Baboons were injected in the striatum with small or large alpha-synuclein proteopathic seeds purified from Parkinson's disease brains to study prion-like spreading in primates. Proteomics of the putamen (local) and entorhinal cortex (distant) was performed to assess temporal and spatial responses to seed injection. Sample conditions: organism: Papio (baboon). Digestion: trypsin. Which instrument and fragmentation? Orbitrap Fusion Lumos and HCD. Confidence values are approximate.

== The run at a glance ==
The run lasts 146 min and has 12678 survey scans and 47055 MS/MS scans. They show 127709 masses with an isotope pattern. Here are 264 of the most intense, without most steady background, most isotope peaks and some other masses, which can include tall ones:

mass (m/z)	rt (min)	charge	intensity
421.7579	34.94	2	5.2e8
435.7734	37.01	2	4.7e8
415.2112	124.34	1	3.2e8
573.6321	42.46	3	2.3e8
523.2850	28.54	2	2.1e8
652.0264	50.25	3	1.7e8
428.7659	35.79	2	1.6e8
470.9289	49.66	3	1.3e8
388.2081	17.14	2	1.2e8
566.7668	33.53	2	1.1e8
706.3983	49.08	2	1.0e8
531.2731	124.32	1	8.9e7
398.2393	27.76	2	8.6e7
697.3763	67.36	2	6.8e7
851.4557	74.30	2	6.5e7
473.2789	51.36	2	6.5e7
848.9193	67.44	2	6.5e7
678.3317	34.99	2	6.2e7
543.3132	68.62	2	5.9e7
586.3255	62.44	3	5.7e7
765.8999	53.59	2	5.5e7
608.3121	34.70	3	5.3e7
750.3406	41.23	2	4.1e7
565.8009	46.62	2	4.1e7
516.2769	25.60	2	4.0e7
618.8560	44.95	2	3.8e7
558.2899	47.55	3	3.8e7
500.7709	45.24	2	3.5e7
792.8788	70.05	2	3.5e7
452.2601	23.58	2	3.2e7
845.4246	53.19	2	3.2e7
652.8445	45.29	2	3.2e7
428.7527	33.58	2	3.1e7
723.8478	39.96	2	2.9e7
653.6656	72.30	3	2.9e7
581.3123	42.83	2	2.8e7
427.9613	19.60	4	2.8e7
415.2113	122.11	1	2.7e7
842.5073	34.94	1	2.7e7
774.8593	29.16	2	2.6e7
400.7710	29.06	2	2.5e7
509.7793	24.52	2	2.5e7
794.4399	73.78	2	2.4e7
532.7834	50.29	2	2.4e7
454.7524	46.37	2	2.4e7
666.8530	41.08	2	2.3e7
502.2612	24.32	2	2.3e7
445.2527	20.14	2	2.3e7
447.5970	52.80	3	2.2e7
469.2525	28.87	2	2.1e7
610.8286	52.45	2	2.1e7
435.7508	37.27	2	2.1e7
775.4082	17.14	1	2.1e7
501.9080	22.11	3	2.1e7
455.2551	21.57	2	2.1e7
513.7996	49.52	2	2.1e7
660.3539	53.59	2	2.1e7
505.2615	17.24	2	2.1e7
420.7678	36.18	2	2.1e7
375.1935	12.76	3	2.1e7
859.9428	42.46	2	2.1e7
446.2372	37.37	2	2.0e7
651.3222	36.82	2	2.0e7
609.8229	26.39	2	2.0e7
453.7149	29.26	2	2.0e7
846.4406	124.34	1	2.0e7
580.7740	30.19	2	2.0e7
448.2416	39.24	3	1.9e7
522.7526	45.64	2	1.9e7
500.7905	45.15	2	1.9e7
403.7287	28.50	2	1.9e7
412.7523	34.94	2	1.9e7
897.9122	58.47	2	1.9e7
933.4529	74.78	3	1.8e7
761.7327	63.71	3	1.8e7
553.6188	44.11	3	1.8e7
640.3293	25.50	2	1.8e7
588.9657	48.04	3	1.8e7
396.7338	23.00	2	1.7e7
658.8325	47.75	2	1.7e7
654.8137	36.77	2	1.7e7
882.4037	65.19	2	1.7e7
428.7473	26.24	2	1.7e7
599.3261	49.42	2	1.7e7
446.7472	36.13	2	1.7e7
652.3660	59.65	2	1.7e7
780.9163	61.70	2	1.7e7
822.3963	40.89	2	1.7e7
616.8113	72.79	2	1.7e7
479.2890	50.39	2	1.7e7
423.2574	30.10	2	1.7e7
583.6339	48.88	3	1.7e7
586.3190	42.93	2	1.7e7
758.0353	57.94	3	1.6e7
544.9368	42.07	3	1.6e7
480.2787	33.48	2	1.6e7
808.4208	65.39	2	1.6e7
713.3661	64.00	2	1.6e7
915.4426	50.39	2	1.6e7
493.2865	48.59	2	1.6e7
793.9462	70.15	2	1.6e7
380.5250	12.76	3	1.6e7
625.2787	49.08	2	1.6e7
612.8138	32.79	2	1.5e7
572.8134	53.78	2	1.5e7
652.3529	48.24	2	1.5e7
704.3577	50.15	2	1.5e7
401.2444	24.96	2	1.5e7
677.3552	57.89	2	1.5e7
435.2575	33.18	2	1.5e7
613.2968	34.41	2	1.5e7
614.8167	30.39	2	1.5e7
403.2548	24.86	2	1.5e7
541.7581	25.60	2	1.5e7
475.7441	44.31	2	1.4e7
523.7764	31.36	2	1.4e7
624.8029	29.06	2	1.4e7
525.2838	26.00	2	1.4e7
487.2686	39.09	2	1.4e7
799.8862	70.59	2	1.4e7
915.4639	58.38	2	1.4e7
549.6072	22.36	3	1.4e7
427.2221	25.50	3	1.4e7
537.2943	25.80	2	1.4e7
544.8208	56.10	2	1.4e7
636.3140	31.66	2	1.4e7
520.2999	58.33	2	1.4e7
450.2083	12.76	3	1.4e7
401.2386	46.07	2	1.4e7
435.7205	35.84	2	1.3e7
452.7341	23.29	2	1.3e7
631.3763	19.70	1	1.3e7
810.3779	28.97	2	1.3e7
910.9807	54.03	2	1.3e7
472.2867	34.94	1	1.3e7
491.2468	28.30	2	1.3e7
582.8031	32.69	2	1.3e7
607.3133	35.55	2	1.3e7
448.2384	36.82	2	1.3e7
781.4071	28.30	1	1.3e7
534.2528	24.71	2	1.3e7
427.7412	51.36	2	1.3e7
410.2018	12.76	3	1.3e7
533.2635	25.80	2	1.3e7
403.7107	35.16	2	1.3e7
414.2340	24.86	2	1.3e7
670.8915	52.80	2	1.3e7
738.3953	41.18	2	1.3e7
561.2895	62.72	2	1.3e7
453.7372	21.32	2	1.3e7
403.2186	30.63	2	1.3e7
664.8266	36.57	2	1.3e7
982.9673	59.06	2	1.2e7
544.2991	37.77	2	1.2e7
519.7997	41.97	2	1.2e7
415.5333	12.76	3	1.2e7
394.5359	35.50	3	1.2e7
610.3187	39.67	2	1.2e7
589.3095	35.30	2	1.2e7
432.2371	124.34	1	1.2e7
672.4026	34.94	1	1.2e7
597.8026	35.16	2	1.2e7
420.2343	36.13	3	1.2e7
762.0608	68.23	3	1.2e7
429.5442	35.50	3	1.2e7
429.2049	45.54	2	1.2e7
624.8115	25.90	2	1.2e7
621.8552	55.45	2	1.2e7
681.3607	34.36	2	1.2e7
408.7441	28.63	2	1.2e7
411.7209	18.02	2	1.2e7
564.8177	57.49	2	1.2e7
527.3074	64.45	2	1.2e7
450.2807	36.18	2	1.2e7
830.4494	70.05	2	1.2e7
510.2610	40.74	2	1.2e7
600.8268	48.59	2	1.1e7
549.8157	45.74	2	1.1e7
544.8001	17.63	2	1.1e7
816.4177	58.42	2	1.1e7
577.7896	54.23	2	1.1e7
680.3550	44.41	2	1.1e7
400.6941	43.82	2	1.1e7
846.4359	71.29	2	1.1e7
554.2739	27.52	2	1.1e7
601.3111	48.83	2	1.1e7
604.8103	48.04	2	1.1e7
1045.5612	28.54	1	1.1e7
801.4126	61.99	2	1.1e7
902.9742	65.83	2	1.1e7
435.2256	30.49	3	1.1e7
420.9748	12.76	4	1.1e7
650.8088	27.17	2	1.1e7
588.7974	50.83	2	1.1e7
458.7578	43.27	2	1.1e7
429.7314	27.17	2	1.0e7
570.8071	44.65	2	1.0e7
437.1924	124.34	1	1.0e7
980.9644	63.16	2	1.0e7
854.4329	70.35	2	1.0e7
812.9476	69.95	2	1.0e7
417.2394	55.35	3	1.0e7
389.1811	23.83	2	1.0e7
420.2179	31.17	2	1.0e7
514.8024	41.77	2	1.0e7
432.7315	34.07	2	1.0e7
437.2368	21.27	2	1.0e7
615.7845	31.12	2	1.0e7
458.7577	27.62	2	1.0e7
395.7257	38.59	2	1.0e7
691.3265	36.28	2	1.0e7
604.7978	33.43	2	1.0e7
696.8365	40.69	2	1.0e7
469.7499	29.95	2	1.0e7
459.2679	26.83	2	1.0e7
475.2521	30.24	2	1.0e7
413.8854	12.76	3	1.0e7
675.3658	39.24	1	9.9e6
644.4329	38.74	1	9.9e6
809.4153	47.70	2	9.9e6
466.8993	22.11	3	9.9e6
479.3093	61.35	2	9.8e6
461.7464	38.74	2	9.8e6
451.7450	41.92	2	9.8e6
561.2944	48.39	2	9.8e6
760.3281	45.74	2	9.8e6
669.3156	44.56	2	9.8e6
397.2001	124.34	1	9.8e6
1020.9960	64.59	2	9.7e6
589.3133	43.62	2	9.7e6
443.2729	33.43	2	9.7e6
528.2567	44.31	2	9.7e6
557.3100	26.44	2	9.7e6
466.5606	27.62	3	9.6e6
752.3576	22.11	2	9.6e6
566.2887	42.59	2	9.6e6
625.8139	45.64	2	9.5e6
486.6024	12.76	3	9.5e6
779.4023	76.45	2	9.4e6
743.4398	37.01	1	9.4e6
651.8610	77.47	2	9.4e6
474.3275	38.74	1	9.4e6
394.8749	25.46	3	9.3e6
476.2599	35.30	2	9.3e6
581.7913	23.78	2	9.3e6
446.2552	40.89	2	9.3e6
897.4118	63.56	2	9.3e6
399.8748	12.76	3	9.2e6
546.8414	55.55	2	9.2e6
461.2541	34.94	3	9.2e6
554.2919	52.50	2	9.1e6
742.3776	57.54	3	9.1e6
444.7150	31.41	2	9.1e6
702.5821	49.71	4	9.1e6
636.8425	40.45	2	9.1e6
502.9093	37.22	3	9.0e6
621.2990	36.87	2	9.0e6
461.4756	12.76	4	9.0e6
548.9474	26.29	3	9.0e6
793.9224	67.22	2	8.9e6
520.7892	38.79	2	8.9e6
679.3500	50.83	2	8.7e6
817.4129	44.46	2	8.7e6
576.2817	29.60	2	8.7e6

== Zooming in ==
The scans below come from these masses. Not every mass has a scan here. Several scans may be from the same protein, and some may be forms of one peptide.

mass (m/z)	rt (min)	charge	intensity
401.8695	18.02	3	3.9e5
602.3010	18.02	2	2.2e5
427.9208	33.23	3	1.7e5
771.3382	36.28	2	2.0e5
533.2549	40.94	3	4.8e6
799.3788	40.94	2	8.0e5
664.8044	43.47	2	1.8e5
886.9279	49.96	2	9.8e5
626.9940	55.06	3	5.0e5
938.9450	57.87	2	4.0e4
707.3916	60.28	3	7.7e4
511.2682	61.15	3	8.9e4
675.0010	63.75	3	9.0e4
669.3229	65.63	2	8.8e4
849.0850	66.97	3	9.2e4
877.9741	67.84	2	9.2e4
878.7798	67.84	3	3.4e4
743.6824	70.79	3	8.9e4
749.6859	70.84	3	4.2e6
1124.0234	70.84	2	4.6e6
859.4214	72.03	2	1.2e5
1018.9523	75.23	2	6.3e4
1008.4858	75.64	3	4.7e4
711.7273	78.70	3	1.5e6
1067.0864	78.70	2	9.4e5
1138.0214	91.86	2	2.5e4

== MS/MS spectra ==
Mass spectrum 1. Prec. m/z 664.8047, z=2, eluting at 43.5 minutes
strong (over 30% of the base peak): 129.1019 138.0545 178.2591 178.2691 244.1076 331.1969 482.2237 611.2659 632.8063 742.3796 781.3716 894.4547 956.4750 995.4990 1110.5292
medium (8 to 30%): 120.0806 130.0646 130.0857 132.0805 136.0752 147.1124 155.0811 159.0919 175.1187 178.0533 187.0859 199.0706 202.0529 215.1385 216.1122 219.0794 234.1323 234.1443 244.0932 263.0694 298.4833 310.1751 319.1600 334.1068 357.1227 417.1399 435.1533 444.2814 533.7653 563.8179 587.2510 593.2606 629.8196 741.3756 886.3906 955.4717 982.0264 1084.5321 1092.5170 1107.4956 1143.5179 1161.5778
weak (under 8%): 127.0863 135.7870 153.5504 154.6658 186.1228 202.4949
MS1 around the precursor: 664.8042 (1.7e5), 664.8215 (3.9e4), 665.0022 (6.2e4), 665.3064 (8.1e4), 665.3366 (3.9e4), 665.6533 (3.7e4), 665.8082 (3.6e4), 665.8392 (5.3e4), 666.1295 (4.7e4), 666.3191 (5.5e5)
ID: AM[Oxidation]DTLGIEYGDK (99%)
From: Guanine nucleotide-binding protein G(o) subunit alpha (A0A2I3MEU8, Papio anubis)
Annotation:
- y1, 147.11
- y3, 319.16
- y4, 482.22
- y5, 611.27
- y7, 781.37
- y8, 894.45
- y9, 995.50
- y10, 1110.53
- b2, 219.08
- b3, 334.11
- b4, 435.15
- y1-H2O, 129.10
- y1-NH3, 130.09
- y5-H2O, 593.26
- y10-H2O, 1092.52
- b2-CH4SO, 155.08
- b4-H2O, 417.14
- b6-H2O, 587.25
- precursor-CH4SO²⁺, 632.81
- imm. Y, 136.08

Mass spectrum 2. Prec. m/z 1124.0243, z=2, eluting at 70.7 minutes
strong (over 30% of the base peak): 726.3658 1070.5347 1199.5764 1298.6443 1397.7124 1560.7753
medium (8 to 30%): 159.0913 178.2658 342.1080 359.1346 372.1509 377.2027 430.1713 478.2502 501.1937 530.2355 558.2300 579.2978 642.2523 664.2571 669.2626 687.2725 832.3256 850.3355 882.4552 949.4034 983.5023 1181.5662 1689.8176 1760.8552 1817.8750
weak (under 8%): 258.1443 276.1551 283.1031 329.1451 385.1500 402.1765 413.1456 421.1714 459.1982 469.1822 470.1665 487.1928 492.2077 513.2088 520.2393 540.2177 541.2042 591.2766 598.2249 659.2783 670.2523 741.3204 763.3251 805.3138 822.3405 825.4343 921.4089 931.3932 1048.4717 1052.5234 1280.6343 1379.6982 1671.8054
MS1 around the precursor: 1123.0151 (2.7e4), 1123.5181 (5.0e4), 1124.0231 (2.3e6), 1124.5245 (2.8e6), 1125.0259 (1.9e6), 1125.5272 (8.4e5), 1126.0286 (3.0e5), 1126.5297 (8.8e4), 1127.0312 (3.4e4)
ID: WGDAGAEYVVESTGVFTTTEK (99%)
From: Glyceraldehyde-3-phosphate dehydrogenase (A0A096NGN6, Papio anubis)
Annotation:
- y2, 276.16
- y3, 377.20
- y4, 478.25
- y5, 579.30
- y6, 726.37
- y7, 825.43
- y8, 882.46
- y9, 983.50
- y10, 1070.53
- y11, 1199.58
- y12, 1298.64
- y13, 1397.71
- y14, 1560.78
- y15, 1689.82
- y16, 1760.86
- y17, 1817.88
- b3, 359.13
- b4, 430.17
- b5, 487.19
- b6, 558.23
- b7, 687.27
- b8, 850.34
- b9, 949.40
- b10, 1048.47
- y2-H2O, 258.14
- y10-H2O, 1052.52
- y11-H2O, 1181.57
- y12-H2O, 1280.63
- y13-H2O, 1379.70
- y15-H2O, 1671.81
- b5-H2O, 469.18
- b6-H2O, 540.22
- b7-H2O, 669.26
- b8-H2O, 832.33
- b9-H2O, 931.39
- a4, 402.18
- a5, 459.20
- a6, 530.24
- a7, 659.28
- a8, 822.34
- a9, 921.41
- AGAE internal, 329.15
- GAEY internal, 421.17
- imm. W, 159.09

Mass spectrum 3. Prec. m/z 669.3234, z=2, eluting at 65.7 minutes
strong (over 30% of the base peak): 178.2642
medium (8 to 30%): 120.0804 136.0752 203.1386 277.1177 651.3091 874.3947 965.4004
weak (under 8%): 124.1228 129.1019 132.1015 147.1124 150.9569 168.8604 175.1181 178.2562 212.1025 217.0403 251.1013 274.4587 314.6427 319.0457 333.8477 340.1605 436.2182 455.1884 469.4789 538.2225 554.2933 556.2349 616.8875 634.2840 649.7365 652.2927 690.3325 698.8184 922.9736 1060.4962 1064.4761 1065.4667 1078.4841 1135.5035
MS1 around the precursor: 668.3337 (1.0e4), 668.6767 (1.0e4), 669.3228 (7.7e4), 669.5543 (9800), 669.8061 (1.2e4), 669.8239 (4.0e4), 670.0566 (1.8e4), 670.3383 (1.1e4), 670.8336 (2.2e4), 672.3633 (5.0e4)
ID: LPGYTGTDC[Carbamidomethyl]VAAL (90%)
From: YjeF N-terminal domain-containing protein 3 (YJEFN3, A0A2I3MDI3, Papio anubis)
Annotation:
- y1, 132.10
- y2, 203.14
- b9, 965.40
- b10, 1064.48
- b11, 1135.50
- imm. Y, 136.08

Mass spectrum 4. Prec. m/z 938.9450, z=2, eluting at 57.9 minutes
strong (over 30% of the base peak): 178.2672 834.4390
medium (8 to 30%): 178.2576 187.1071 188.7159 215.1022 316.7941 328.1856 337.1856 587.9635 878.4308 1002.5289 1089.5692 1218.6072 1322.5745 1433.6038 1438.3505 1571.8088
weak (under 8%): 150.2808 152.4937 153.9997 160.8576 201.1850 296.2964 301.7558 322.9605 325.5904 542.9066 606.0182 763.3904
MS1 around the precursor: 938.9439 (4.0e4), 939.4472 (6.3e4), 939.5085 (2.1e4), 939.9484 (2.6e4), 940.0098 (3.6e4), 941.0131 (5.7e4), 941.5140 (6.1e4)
ID: DVIVQDDDVDC[Carbamidomethyl]TLVE[Methyl]K (30%)
From: Protein kinase C (PRKCG, A0A0A0MVI8, Papio anubis), if the peptide is right
Annotation:
- y7, 878.43
- y11, 1322.57
- b2, 215.10
- b3, 328.19
- y12-NH3, 1433.60
- a2, 187.11

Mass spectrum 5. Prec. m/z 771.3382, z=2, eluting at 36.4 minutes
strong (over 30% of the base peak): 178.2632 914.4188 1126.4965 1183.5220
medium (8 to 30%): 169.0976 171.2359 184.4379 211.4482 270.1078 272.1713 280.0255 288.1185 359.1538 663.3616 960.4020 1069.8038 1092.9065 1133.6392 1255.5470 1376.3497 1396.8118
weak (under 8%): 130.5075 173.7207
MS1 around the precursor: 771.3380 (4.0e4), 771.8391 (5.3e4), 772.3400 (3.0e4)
ID: [Acetyl]-SSAAGPDPSEAPEER (90%)
From: YjeF N-terminal domain-containing protein 3 (YJEFN3, A0A2I3MDI3, Papio anubis)
Annotation:
- y8, 914.42
- y10, 1126.50
- y11, 1183.52
- b3, 288.12
- b4, 359.15
- b3-H2O, 270.11
- AP internal, 169.10

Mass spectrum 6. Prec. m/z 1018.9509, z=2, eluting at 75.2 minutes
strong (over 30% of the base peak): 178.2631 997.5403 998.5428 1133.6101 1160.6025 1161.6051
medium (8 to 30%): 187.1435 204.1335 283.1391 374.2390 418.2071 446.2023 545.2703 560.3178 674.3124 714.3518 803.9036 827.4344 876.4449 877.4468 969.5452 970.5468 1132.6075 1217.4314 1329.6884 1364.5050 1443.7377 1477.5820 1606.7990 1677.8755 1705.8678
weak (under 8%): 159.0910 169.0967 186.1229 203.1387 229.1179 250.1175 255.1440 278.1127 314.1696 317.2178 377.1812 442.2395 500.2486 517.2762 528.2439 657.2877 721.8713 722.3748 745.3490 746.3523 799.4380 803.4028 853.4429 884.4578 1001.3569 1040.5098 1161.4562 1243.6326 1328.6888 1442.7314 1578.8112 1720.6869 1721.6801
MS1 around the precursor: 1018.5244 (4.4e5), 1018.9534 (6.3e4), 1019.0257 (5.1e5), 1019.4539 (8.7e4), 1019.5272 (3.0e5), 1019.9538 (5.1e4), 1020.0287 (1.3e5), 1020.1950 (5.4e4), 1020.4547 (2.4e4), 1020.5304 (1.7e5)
ID: [Gln->pyro-Glu]-QPTFC[Carbamidomethyl]SHC[Carbamidomethyl]TDFIWGIGK (90%)
From: Protein kinase C (PRKCG, A0A0A0MVI8, Papio anubis)
Annotation:
- y2, 204.13
- y3, 317.22
- y4, 374.24
- y5, 560.32
- b8, 1001.36
- b10, 1217.43
- b11, 1364.51
- b12, 1477.58
- b14, 1720.69
- y2-H2O, 186.12
- imm. W, 159.09
- b14 iso1, 1721.68

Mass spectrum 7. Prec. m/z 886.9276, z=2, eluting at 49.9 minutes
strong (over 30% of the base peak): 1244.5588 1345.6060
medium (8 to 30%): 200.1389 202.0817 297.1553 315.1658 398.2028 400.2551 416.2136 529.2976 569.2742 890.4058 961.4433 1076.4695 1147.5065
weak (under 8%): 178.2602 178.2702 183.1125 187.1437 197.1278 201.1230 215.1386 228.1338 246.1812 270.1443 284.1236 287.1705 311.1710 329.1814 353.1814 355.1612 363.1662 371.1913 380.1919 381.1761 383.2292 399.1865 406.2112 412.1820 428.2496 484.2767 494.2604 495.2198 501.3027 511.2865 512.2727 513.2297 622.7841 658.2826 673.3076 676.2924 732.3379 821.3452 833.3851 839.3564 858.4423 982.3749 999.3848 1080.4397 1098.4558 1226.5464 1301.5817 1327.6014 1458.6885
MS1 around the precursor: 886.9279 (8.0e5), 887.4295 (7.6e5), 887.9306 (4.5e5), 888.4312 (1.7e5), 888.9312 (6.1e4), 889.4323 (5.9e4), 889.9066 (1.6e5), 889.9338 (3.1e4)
ID: ISNITPADAGTYYC[Carbamidomethyl]VK (99%)
From: Ig-like domain-containing protein (A0A8I5N554, Papio anubis)
Annotation:
- y2, 246.18
- y3, 406.21
- y4, 569.27
- y5, 732.34
- y6, 833.39
- y7, 890.41
- y8, 961.44
- y9, 1076.47
- y10, 1147.51
- y11, 1244.56
- y11²⁺, 622.78
- y12, 1345.61
- y12²⁺, 673.31
- y13, 1458.69
- b2, 201.12
- b3, 315.17
- b4, 428.25
- b5, 529.30
- y11-H2O, 1226.55
- y12-H2O, 1327.60
- b2-H2O, 183.11
- b3-H2O, 297.16
- b5-H2O, 511.29
- b5-NH3, 512.27
- a3, 287.17
- a4, 400.26
- a5, 501.30
- IT-CO internal, 187.14
- IT-H2O internal, 197.13
- NI-CO internal, 200.14
- SN internal, 202.08
- IT internal, 215.14
- NI internal, 228.13
- TPA internal, 270.14
- PAD internal, 284.12
- NIT-H2O internal, 311.17
- NIT internal, 329.18
- PADA internal, 355.16
- ITPA internal, 383.23
- PADAG internal, 412.18
- SNIT internal, 416.21
- PADAGT internal, 513.23

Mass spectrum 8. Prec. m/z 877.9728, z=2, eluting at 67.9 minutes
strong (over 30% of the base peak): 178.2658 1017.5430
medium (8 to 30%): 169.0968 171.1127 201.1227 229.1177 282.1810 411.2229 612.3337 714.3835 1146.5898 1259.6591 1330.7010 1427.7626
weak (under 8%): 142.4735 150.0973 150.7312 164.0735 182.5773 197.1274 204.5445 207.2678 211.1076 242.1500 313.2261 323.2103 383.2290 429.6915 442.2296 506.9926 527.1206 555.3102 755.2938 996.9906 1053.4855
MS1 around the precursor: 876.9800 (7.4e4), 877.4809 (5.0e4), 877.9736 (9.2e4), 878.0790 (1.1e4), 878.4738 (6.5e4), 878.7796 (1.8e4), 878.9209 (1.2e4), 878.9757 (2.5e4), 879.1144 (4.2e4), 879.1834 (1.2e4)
ID: EVVPALEPTETLLSEK (90%)
From: BCL2 like 13 (BCL2L13, A0A096NVY6, Papio anubis)
Annotation:
- y9, 1017.54
- y10, 1146.59
- y11, 1259.66
- y12, 1330.70
- y13, 1427.76
- y13²⁺, 714.38
- b2, 229.12
- b2-H2O, 211.11
- a2, 201.12
- PAL internal, 282.18
- PALE internal, 411.22

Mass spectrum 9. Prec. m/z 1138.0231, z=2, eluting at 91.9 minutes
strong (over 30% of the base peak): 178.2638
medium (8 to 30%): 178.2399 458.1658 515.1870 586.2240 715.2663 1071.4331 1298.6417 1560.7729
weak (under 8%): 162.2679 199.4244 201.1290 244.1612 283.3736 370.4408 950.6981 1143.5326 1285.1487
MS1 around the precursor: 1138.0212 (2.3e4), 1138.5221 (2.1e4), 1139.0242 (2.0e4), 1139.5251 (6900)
ID: [Formyl]-WGDAGAEYVVESTGVFTTTEK (35%)
From: Glyceraldehyde-3-phosphate dehydrogenase (A0A096NGN6, Papio anubis), if the peptide is right
Annotation:
- y12, 1298.64
- y14, 1560.77
- b4, 458.17
- b5, 515.19
- b6, 586.22
- b7, 715.27

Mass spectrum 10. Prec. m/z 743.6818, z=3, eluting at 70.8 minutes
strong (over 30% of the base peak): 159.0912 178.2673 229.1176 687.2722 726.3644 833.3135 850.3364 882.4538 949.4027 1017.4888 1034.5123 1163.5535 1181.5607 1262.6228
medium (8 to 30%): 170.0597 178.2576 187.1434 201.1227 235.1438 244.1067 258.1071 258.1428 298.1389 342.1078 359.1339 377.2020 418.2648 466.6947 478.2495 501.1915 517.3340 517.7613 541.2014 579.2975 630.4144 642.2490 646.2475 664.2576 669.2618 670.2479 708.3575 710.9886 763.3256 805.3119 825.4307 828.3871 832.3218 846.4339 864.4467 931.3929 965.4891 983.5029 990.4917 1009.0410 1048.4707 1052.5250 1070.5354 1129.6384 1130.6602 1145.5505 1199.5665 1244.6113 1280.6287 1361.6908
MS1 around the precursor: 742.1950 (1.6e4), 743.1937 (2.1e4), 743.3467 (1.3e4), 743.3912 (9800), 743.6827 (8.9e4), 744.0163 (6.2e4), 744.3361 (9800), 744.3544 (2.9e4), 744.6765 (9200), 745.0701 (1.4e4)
ID: unknown

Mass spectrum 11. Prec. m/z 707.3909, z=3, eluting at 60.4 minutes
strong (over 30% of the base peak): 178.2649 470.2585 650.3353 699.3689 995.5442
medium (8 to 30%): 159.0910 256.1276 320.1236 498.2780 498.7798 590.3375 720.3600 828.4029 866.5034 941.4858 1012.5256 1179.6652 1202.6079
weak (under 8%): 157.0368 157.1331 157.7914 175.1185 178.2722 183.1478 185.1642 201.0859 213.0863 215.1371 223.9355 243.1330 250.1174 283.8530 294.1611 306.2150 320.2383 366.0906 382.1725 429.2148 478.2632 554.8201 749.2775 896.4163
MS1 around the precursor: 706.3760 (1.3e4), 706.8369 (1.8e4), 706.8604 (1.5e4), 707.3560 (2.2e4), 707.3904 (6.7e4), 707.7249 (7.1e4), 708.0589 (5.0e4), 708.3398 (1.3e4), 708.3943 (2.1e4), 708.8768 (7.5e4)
ID: RPLLLSADELALETQPPEK (90%)
From: Major facilitator superfamily domain-containing protein 4A (MFSD4A, A0A096N405, Papio anubis)
Annotation:
- y4, 470.26
- y6, 699.37
- y7, 828.40
- y8, 941.49
- y9, 1012.53
- b8, 866.50
- b9, 995.54
- b9²⁺, 498.28
- b10²⁺, 554.82
- b11, 1179.67
- b11²⁺, 590.34
- b3-H2O²⁺, 175.12
- EL-CO internal, 215.14
- EL internal, 243.13

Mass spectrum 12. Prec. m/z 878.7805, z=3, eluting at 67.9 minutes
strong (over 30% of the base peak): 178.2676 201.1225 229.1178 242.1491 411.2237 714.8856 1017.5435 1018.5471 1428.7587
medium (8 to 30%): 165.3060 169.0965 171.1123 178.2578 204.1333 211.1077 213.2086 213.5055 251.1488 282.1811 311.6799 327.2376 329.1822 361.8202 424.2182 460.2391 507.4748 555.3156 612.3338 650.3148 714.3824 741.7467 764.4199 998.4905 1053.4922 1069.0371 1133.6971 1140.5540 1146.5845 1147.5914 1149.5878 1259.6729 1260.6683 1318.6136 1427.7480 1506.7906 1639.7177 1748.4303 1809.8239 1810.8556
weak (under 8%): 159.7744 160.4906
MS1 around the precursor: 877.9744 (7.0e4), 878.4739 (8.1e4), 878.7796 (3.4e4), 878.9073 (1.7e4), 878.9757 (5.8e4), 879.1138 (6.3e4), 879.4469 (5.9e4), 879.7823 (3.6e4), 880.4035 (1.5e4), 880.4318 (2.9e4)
ID: LGALSGAAALGLASYGAHGAQFPDAYGK (90%)
From: Transmembrane protein 256 (TMEM256, A0A096P2P6, Papio anubis)
Annotation:
- y2, 204.13
- y6, 650.31
- y10, 1053.49
- y13, 1318.61
- y24²⁺, 1140.55
- b2, 171.11
- b3, 242.15
- y4-NH3²⁺, 211.11

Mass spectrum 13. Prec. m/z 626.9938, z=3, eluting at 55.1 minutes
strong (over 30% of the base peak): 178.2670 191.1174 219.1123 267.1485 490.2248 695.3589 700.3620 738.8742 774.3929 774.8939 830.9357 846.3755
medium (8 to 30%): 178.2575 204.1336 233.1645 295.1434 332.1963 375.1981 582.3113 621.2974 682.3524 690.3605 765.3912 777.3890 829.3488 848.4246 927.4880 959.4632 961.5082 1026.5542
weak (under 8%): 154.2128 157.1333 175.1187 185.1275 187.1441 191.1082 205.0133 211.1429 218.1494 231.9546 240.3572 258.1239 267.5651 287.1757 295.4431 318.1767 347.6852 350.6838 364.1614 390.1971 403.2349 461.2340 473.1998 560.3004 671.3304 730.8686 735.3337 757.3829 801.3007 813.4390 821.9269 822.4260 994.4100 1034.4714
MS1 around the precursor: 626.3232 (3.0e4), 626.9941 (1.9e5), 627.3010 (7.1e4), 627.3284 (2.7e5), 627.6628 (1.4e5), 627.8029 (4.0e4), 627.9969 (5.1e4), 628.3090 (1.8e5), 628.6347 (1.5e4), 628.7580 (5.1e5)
ID: AFLASPEHVNLPIN[Deamidated]GNGK (99%)
From: Glutathione S-transferase (GSTP1, A0A2I3M2F5, Papio anubis)
Annotation:
- y2, 204.13
- y3, 318.18
- y4, 375.20
- y5, 490.22
- y7, 700.36
- y7²⁺, 350.68
- y8, 813.44
- y9, 927.49
- y10, 1026.55
- y11²⁺, 582.31
- y13²⁺, 695.36
- y14²⁺, 738.87
- y15²⁺, 774.39
- y16²⁺, 830.94
- b2, 219.11
- b3, 332.20
- b4, 403.23
- y5-NH3, 473.20
- y15-H2O²⁺, 765.39
- y16-H2O²⁺, 821.93
- y16-NH3²⁺, 822.43
- a2, 191.12
- LA-CO internal, 157.13
- LA internal, 185.13
- LP internal, 211.14
- PEH internal, 364.16
- PEHVNL internal, 690.36
- y15²⁺ iso1, 774.89

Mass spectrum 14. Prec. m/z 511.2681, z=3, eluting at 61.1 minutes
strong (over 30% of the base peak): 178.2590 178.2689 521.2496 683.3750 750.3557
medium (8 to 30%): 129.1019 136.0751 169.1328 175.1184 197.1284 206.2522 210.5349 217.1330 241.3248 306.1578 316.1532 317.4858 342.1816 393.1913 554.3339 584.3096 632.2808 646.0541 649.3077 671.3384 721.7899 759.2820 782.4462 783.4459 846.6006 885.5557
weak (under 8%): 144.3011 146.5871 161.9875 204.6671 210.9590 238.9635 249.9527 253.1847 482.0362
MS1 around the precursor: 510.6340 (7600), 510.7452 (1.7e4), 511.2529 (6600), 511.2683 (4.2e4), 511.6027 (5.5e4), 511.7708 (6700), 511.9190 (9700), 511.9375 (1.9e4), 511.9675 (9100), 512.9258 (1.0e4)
ID: VPPFLEVTQQSMR (99%)
From: Ig-like domain-containing protein (A0A8I5N554, Papio anubis)
Annotation:
- y1, 175.12
- y2, 306.16
- y3, 393.19
- y4, 521.25
- y5, 649.31
- y6, 750.36
- b2, 197.13
- b5, 554.33
- b6, 683.38
- b7, 782.45
- y5-NH3, 632.28
- y5-H2O²⁺, 316.15
- a2, 169.13
- PPF internal, 342.18
- PPFLE internal, 584.31

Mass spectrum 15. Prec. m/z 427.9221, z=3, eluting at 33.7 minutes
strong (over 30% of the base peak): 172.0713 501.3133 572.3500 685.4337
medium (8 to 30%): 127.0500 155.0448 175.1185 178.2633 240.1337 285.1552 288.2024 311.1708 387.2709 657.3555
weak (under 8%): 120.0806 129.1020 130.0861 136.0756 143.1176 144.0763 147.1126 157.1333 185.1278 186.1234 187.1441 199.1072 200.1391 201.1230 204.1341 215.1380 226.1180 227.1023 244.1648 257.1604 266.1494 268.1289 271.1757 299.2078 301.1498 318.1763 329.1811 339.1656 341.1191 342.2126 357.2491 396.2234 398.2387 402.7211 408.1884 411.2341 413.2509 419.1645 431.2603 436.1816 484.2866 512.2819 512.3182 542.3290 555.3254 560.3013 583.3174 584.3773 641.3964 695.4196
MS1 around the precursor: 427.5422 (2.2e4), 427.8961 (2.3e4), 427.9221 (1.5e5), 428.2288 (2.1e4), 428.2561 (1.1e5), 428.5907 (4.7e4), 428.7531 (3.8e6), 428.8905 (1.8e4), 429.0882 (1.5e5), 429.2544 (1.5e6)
ID: [Carbamidomethyl]-AVGKVIPELNGK (35%)
From: Glyceraldehyde-3-phosphate dehydrogenase (A0A096NGN6, Papio anubis), if the peptide is right
Annotation:
- y1, 147.11
- y2, 204.13
- y3, 318.18
- y4, 431.26
- y5, 560.30
- y6, 657.36
- y6²⁺, 329.18
- b3, 285.16
- b4, 413.25
- b5, 512.32
- y1-H2O, 129.10
- y1-NH3, 130.09
- y2-H2O, 186.12
- y3-NH3, 301.15
- b4-NH3, 396.22
- a2, 200.14
- a3, 257.16

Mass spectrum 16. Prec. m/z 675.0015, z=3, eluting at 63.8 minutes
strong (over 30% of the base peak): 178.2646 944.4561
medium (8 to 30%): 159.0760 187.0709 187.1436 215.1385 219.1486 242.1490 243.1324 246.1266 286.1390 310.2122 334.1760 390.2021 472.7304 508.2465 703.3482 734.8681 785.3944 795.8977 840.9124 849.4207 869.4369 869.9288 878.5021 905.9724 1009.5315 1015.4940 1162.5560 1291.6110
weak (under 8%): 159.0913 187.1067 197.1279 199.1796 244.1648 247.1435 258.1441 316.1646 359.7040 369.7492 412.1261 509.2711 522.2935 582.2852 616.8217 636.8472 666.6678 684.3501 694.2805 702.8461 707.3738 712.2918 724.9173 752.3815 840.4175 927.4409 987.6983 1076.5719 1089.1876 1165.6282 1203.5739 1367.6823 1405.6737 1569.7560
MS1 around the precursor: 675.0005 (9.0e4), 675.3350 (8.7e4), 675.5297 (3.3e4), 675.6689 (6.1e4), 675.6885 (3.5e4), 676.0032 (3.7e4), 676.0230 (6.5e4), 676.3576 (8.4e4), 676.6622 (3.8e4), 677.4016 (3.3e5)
ID: GEVFSVLEFAPSNHSFQK (99%)
From: (E3-independent) E2 ubiquitin-conjugating enzyme (UBE2O, A0A096NT37, Papio anubis)
Annotation:
- y4, 509.27
- y8, 944.46
- y8²⁺, 472.73
- y9, 1015.49
- y9²⁺, 508.25
- y10, 1162.56
- y11, 1291.61
- y12²⁺, 702.85
- y13²⁺, 752.38
- y14²⁺, 795.90
- y15²⁺, 869.44
- b2, 187.07
- b3, 286.14
- a2, 159.08
- a3, 258.14
- FAP internal, 316.16
- VFS internal, 334.18
- LEF internal, 390.20

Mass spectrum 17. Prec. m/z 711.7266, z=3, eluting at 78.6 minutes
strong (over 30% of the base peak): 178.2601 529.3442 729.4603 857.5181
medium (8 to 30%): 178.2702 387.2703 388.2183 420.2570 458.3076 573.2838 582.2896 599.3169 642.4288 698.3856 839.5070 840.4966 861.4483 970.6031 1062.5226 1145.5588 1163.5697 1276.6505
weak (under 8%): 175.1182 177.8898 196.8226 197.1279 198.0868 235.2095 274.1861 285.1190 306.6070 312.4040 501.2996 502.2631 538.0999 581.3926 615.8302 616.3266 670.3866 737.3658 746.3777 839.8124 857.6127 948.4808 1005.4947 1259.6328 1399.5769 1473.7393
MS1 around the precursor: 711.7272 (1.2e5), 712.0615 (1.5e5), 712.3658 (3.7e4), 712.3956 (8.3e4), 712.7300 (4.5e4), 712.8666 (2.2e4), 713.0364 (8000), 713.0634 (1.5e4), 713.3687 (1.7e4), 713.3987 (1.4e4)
ID: [Gln->pyro-Glu]-QYKPVVYSNTIQSLAAIVR (99%)
From: Guanine nucleotide-binding protein G(o) subunit alpha (A0A2I3MEU8, Papio anubis)
Annotation:
- y1, 175.12
- y2, 274.19
- y3, 387.27
- y4, 458.31
- y5, 529.34
- y6, 642.43
- y7, 729.46
- y8, 857.52
- y9, 970.60
- b5, 599.32
- b6, 698.39
- b7, 861.45
- b8, 948.48
- b9, 1062.52
- b10, 1163.57
- b10²⁺, 582.29
- b11, 1276.65
- b13²⁺, 746.38
- y8-H2O, 839.51
- y8-NH3, 840.50
- y8-H2O²⁺, 420.26
- b10-H2O, 1145.56
- b10-H2O²⁺, 573.28
- b11-NH3, 1259.63
- b13-H2O, 1473.74
- b13-H2O²⁺, 737.37
- a6, 670.39
- PV internal, 197.13

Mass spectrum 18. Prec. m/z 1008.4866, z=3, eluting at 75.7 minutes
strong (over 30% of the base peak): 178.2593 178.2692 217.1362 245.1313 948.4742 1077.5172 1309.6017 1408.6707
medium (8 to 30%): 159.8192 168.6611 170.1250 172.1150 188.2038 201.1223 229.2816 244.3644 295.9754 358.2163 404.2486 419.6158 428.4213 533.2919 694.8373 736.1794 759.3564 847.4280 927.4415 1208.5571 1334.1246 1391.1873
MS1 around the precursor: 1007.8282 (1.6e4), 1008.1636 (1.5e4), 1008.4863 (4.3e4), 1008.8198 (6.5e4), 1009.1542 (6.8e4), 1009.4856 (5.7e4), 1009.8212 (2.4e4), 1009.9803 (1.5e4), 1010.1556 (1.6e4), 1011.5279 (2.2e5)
ID: MLLADQGQSWKEEVVTMETWQEGSLK (90%)
From: Glutathione S-transferase (GSTP1, A0A2I3M2F5, Papio anubis)
Annotation:
- y4, 404.25
- y5, 533.29
- y7, 847.43
- y8, 948.47
- y9, 1077.52
- y10, 1208.56
- y11, 1309.60
- y12, 1408.67
- b2, 245.13
- b3, 358.22
- a2, 217.14
- VT internal, 201.12

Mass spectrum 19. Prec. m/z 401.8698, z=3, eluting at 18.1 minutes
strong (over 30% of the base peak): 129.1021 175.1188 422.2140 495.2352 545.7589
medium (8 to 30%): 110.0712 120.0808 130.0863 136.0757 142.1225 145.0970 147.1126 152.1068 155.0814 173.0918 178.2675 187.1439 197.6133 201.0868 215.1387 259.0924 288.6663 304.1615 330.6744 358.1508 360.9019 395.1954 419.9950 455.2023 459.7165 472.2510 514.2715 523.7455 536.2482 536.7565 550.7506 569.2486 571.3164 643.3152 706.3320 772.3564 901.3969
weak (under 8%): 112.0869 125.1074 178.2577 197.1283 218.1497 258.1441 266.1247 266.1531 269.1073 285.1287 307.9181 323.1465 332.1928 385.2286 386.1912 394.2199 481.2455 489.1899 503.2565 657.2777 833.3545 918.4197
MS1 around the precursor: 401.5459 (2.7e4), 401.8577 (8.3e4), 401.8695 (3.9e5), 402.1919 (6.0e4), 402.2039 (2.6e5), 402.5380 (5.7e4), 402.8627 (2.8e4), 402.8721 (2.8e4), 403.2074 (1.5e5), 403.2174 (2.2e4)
ID: LTAEEEEARR (99%)
From: Solute carrier family 8 member A2 (SLC8A2, A0A0A0MXD4, Papio anubis)
Annotation:
- y1, 175.12
- y4²⁺, 266.15
- y5²⁺, 330.67
- y6²⁺, 395.20
- y7, 918.42
- y7²⁺, 459.72
- y8²⁺, 495.24
- y9²⁺, 545.76
- b2, 215.14
- y3-NH3, 385.23
- y4-NH3, 514.27
- y5-NH3, 643.32
- y6-NH3, 772.36
- y6-H2O²⁺, 386.19
- y7-NH3, 901.40
- y9-H2O²⁺, 536.76
- b2-H2O, 197.13
- a2, 187.14
- TA-CO internal, 145.10
- TA-H2O internal, 155.08
- TA internal, 173.09
- AE internal, 201.09
- EE internal, 259.09
- imm. R-NH3, 112.09

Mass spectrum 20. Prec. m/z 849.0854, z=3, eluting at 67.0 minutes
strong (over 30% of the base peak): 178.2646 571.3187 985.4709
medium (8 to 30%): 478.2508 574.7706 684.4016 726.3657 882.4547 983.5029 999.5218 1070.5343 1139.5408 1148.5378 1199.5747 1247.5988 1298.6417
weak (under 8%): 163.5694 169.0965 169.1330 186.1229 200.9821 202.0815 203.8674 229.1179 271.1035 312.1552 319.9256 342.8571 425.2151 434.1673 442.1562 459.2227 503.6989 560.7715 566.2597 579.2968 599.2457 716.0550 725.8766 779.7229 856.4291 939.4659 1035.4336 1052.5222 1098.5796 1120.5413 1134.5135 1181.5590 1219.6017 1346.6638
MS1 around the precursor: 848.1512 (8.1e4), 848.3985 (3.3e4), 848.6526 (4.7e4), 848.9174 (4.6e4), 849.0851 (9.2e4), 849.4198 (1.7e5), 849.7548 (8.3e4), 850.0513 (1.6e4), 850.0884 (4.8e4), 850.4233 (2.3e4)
ID: IK[Carbamidomethyl]WGDAGAEYVVESTGVFTTTEK (45%) or [Carbamidomethyl]-IKWGDAGAEYVVESTGVFTTTEK (15%) or IKWGD[Carbamidomethyl]AGAEYVVESTGVFTTTEK (10%)
The doubt is over which residue is modified.
From: Glyceraldehyde-3-phosphate dehydrogenase (A0A096NGN6, Papio anubis), if the peptide is right
Annotation (best match):
- y4, 478.25
- y5, 579.30
- y6, 726.37
- y8, 882.45
- y9, 983.50
- y10, 1070.53
- y11, 1199.57
- y12, 1298.64
- b8, 856.43
- b9, 985.47
- b10, 1148.54
- b10²⁺, 574.77
- b11, 1247.60
- b12, 1346.66
- y10-H2O, 1052.52
- y11-H2O, 1181.56
- b10-NH3²⁺, 566.26
- a10, 1120.54
- a11, 1219.60
- VE internal, 229.12

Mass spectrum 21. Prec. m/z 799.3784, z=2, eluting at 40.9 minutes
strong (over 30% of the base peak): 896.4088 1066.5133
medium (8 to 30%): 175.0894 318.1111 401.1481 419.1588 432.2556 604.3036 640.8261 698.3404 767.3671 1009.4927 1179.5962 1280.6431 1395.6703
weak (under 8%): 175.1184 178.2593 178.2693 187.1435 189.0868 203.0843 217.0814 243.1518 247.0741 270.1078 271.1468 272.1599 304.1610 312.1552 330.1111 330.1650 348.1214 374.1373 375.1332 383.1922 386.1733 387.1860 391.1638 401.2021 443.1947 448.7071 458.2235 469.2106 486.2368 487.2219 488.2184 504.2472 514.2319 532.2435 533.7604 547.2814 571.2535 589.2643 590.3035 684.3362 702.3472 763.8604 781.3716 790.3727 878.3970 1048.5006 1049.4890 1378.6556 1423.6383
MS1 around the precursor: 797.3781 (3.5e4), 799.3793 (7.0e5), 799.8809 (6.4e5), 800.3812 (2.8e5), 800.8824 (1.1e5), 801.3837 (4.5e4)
ID: AMDTLGIEYGDKER (99%)
From: Guanine nucleotide-binding protein G(o) subunit alpha (A0A2I3MEU8, Papio anubis)
Annotation:
- y1, 175.12
- y2, 304.16
- y3, 432.26
- y4, 547.28
- y5, 604.30
- y6, 767.37
- y7, 896.41
- y7²⁺, 448.71
- y8, 1009.49
- y9, 1066.51
- y9²⁺, 533.76
- y10, 1179.60
- y10²⁺, 590.30
- y11, 1280.64
- y11²⁺, 640.83
- y12, 1395.67
- y12²⁺, 698.34
- y13²⁺, 763.86
- b2, 203.08
- b3, 318.11
- b4, 419.16
- b5, 532.24
- b6, 589.26
- b7, 702.35
- b13, 1423.64
- y7-H2O, 878.40
- y9-H2O, 1048.50
- y9-NH3, 1049.49
- y12-NH3, 1378.66
- b4-H2O, 401.15
- b5-H2O, 514.23
- b6-H2O, 571.25
- b7-H2O, 684.34
- a2, 175.09
- a4, 391.16
- a5, 504.25
- precursor-H2O²⁺, 790.37
- DT-CO internal, 189.09
- DT internal, 217.08
- MD internal, 247.07
- TLG internal, 272.16
- DTL-H2O internal, 312.16
- MDT-H2O internal, 330.11
- DTL internal, 330.17
- MDT internal, 348.12
- DTLG internal, 387.19

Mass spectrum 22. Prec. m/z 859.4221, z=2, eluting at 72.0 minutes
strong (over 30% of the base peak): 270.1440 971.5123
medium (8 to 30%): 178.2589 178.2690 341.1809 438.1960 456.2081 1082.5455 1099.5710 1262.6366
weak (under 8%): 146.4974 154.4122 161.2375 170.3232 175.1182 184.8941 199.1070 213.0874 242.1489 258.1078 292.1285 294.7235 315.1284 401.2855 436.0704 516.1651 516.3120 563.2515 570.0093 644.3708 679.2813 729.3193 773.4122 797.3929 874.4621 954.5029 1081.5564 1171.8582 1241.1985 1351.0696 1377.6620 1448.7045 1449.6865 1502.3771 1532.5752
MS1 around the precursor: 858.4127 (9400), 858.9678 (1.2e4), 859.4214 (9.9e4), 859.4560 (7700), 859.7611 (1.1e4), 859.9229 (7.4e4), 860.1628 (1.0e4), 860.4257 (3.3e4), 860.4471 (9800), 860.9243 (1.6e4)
ID: [Formyl]-IGAADYQPTEQDILR (85%)
From: Guanine nucleotide-binding protein G(o) subunit alpha (A0A2I3MEU8, Papio anubis)
Annotation:
- y1, 175.12
- y3, 401.29
- y4, 516.31
- y5, 644.37
- y6, 773.41
- y7, 874.46
- y8, 971.51
- y9, 1099.57
- y10, 1262.64
- y11, 1377.66
- y12, 1448.70
- b2, 199.11
- b3, 270.14
- b4, 341.18
- b5, 456.21
- y9-H2O, 1081.56
- y9-NH3, 1082.55
- b5-H2O, 438.20
- b7-H2O, 729.32
- a3, 242.15
- EQ internal, 258.11
- YQ internal, 292.13
- GAAD internal, 315.13

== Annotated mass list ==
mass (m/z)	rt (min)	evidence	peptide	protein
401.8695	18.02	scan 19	LTAEEEEARR	SLC8A2
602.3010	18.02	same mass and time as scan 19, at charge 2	LTAEEEEARR	SLC8A2
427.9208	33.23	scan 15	[Carbamidomethyl]-AVGKVIPELNGK (only a guess)	Glyceraldehyde-3-phosphate dehydrogenase (A0A096NGN6), if the peptide is right
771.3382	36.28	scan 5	[Acetyl]-SSAAGPDPSEAPEER	YJEFN3
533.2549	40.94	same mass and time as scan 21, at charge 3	AMDTLGIEYGDKER	Guanine nucleotide-binding protein G(o) subunit alpha (A0A2I3MEU8)
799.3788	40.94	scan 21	AMDTLGIEYGDKER	Guanine nucleotide-binding protein G(o) subunit alpha (A0A2I3MEU8)
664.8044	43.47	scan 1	AM[Oxidation]DTLGIEYGDK	Guanine nucleotide-binding protein G(o) subunit alpha (A0A2I3MEU8)
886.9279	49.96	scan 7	ISNITPADAGTYYC[Carbamidomethyl]VK	Ig-like domain-containing protein (A0A8I5N554)
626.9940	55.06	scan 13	AFLASPEHVNLPIN[Deamidated]GNGK	GSTP1
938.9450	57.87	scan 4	DVIVQDDDVDC[Carbamidomethyl]TLVE[Methyl]K (only a guess)	PRKCG, if the peptide is right
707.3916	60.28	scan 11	RPLLLSADELALETQPPEK	MFSD4A
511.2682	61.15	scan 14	VPPFLEVTQQSMR	Ig-like domain-containing protein (A0A8I5N554)
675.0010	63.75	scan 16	GEVFSVLEFAPSNHSFQK	UBE2O
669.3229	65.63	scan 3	LPGYTGTDC[Carbamidomethyl]VAAL	YJEFN3
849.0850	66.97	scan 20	IK[Carbamidomethyl]WGDAGAEYVVESTGVFTTTEK (only a guess)	Glyceraldehyde-3-phosphate dehydrogenase (A0A096NGN6), if the peptide is right
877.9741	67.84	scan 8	EVVPALEPTETLLSEK	BCL2L13
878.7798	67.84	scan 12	LGALSGAAALGLASYGAHGAQFPDAYGK	TMEM256
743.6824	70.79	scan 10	no label	-
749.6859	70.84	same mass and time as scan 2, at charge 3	WGDAGAEYVVESTGVFTTTEK	Glyceraldehyde-3-phosphate dehydrogenase (A0A096NGN6)
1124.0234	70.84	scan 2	WGDAGAEYVVESTGVFTTTEK	Glyceraldehyde-3-phosphate dehydrogenase (A0A096NGN6)
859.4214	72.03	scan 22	[Formyl]-IGAADYQPTEQDILR	Guanine nucleotide-binding protein G(o) subunit alpha (A0A2I3MEU8)
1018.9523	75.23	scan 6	[Gln->pyro-Glu]-QPTFC[Carbamidomethyl]SHC[Carbamidomethyl]TDFIWGIGK	PRKCG
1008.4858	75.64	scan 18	MLLADQGQSWKEEVVTMETWQEGSLK	GSTP1
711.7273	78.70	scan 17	[Gln->pyro-Glu]-QYKPVVYSNTIQSLAAIVR	Guanine nucleotide-binding protein G(o) subunit alpha (A0A2I3MEU8)
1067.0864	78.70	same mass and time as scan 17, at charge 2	[Gln->pyro-Glu]-QYKPVVYSNTIQSLAAIVR	Guanine nucleotide-binding protein G(o) subunit alpha (A0A2I3MEU8)
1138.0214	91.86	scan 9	[Formyl]-WGDAGAEYVVESTGVFTTTEK (only a guess)	Glyceraldehyde-3-phosphate dehydrogenase (A0A096NGN6), if the peptide is right

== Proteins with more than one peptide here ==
- Scans 1, 17, 21 and 22: 4 peptides of Guanine nucleotide-binding protein G(o) subunit alpha (A0A2I3MEU8, Papio anubis). These scans cover residues 68-100 and 163-177 of its 354 residues.
- Scans 3 and 5: 2 peptides of YjeF N-terminal domain-containing protein 3 (YJEFN3, A0A2I3MDI3, Papio anubis). These scans cover residues 2-16 and 237-249 of its 249 residues.
- Scans 7 and 14: 2 peptides of Ig-like domain-containing protein (A0A8I5N554, Papio anubis). These scans cover residues 108-123 and 251-263 of its 507 residues.
- Scans 13 and 18: 2 peptides of Glutathione S-transferase (GSTP1, A0A2I3M2F5, Papio anubis). These scans cover residues 20-45 and 192-209 of its 210 residues.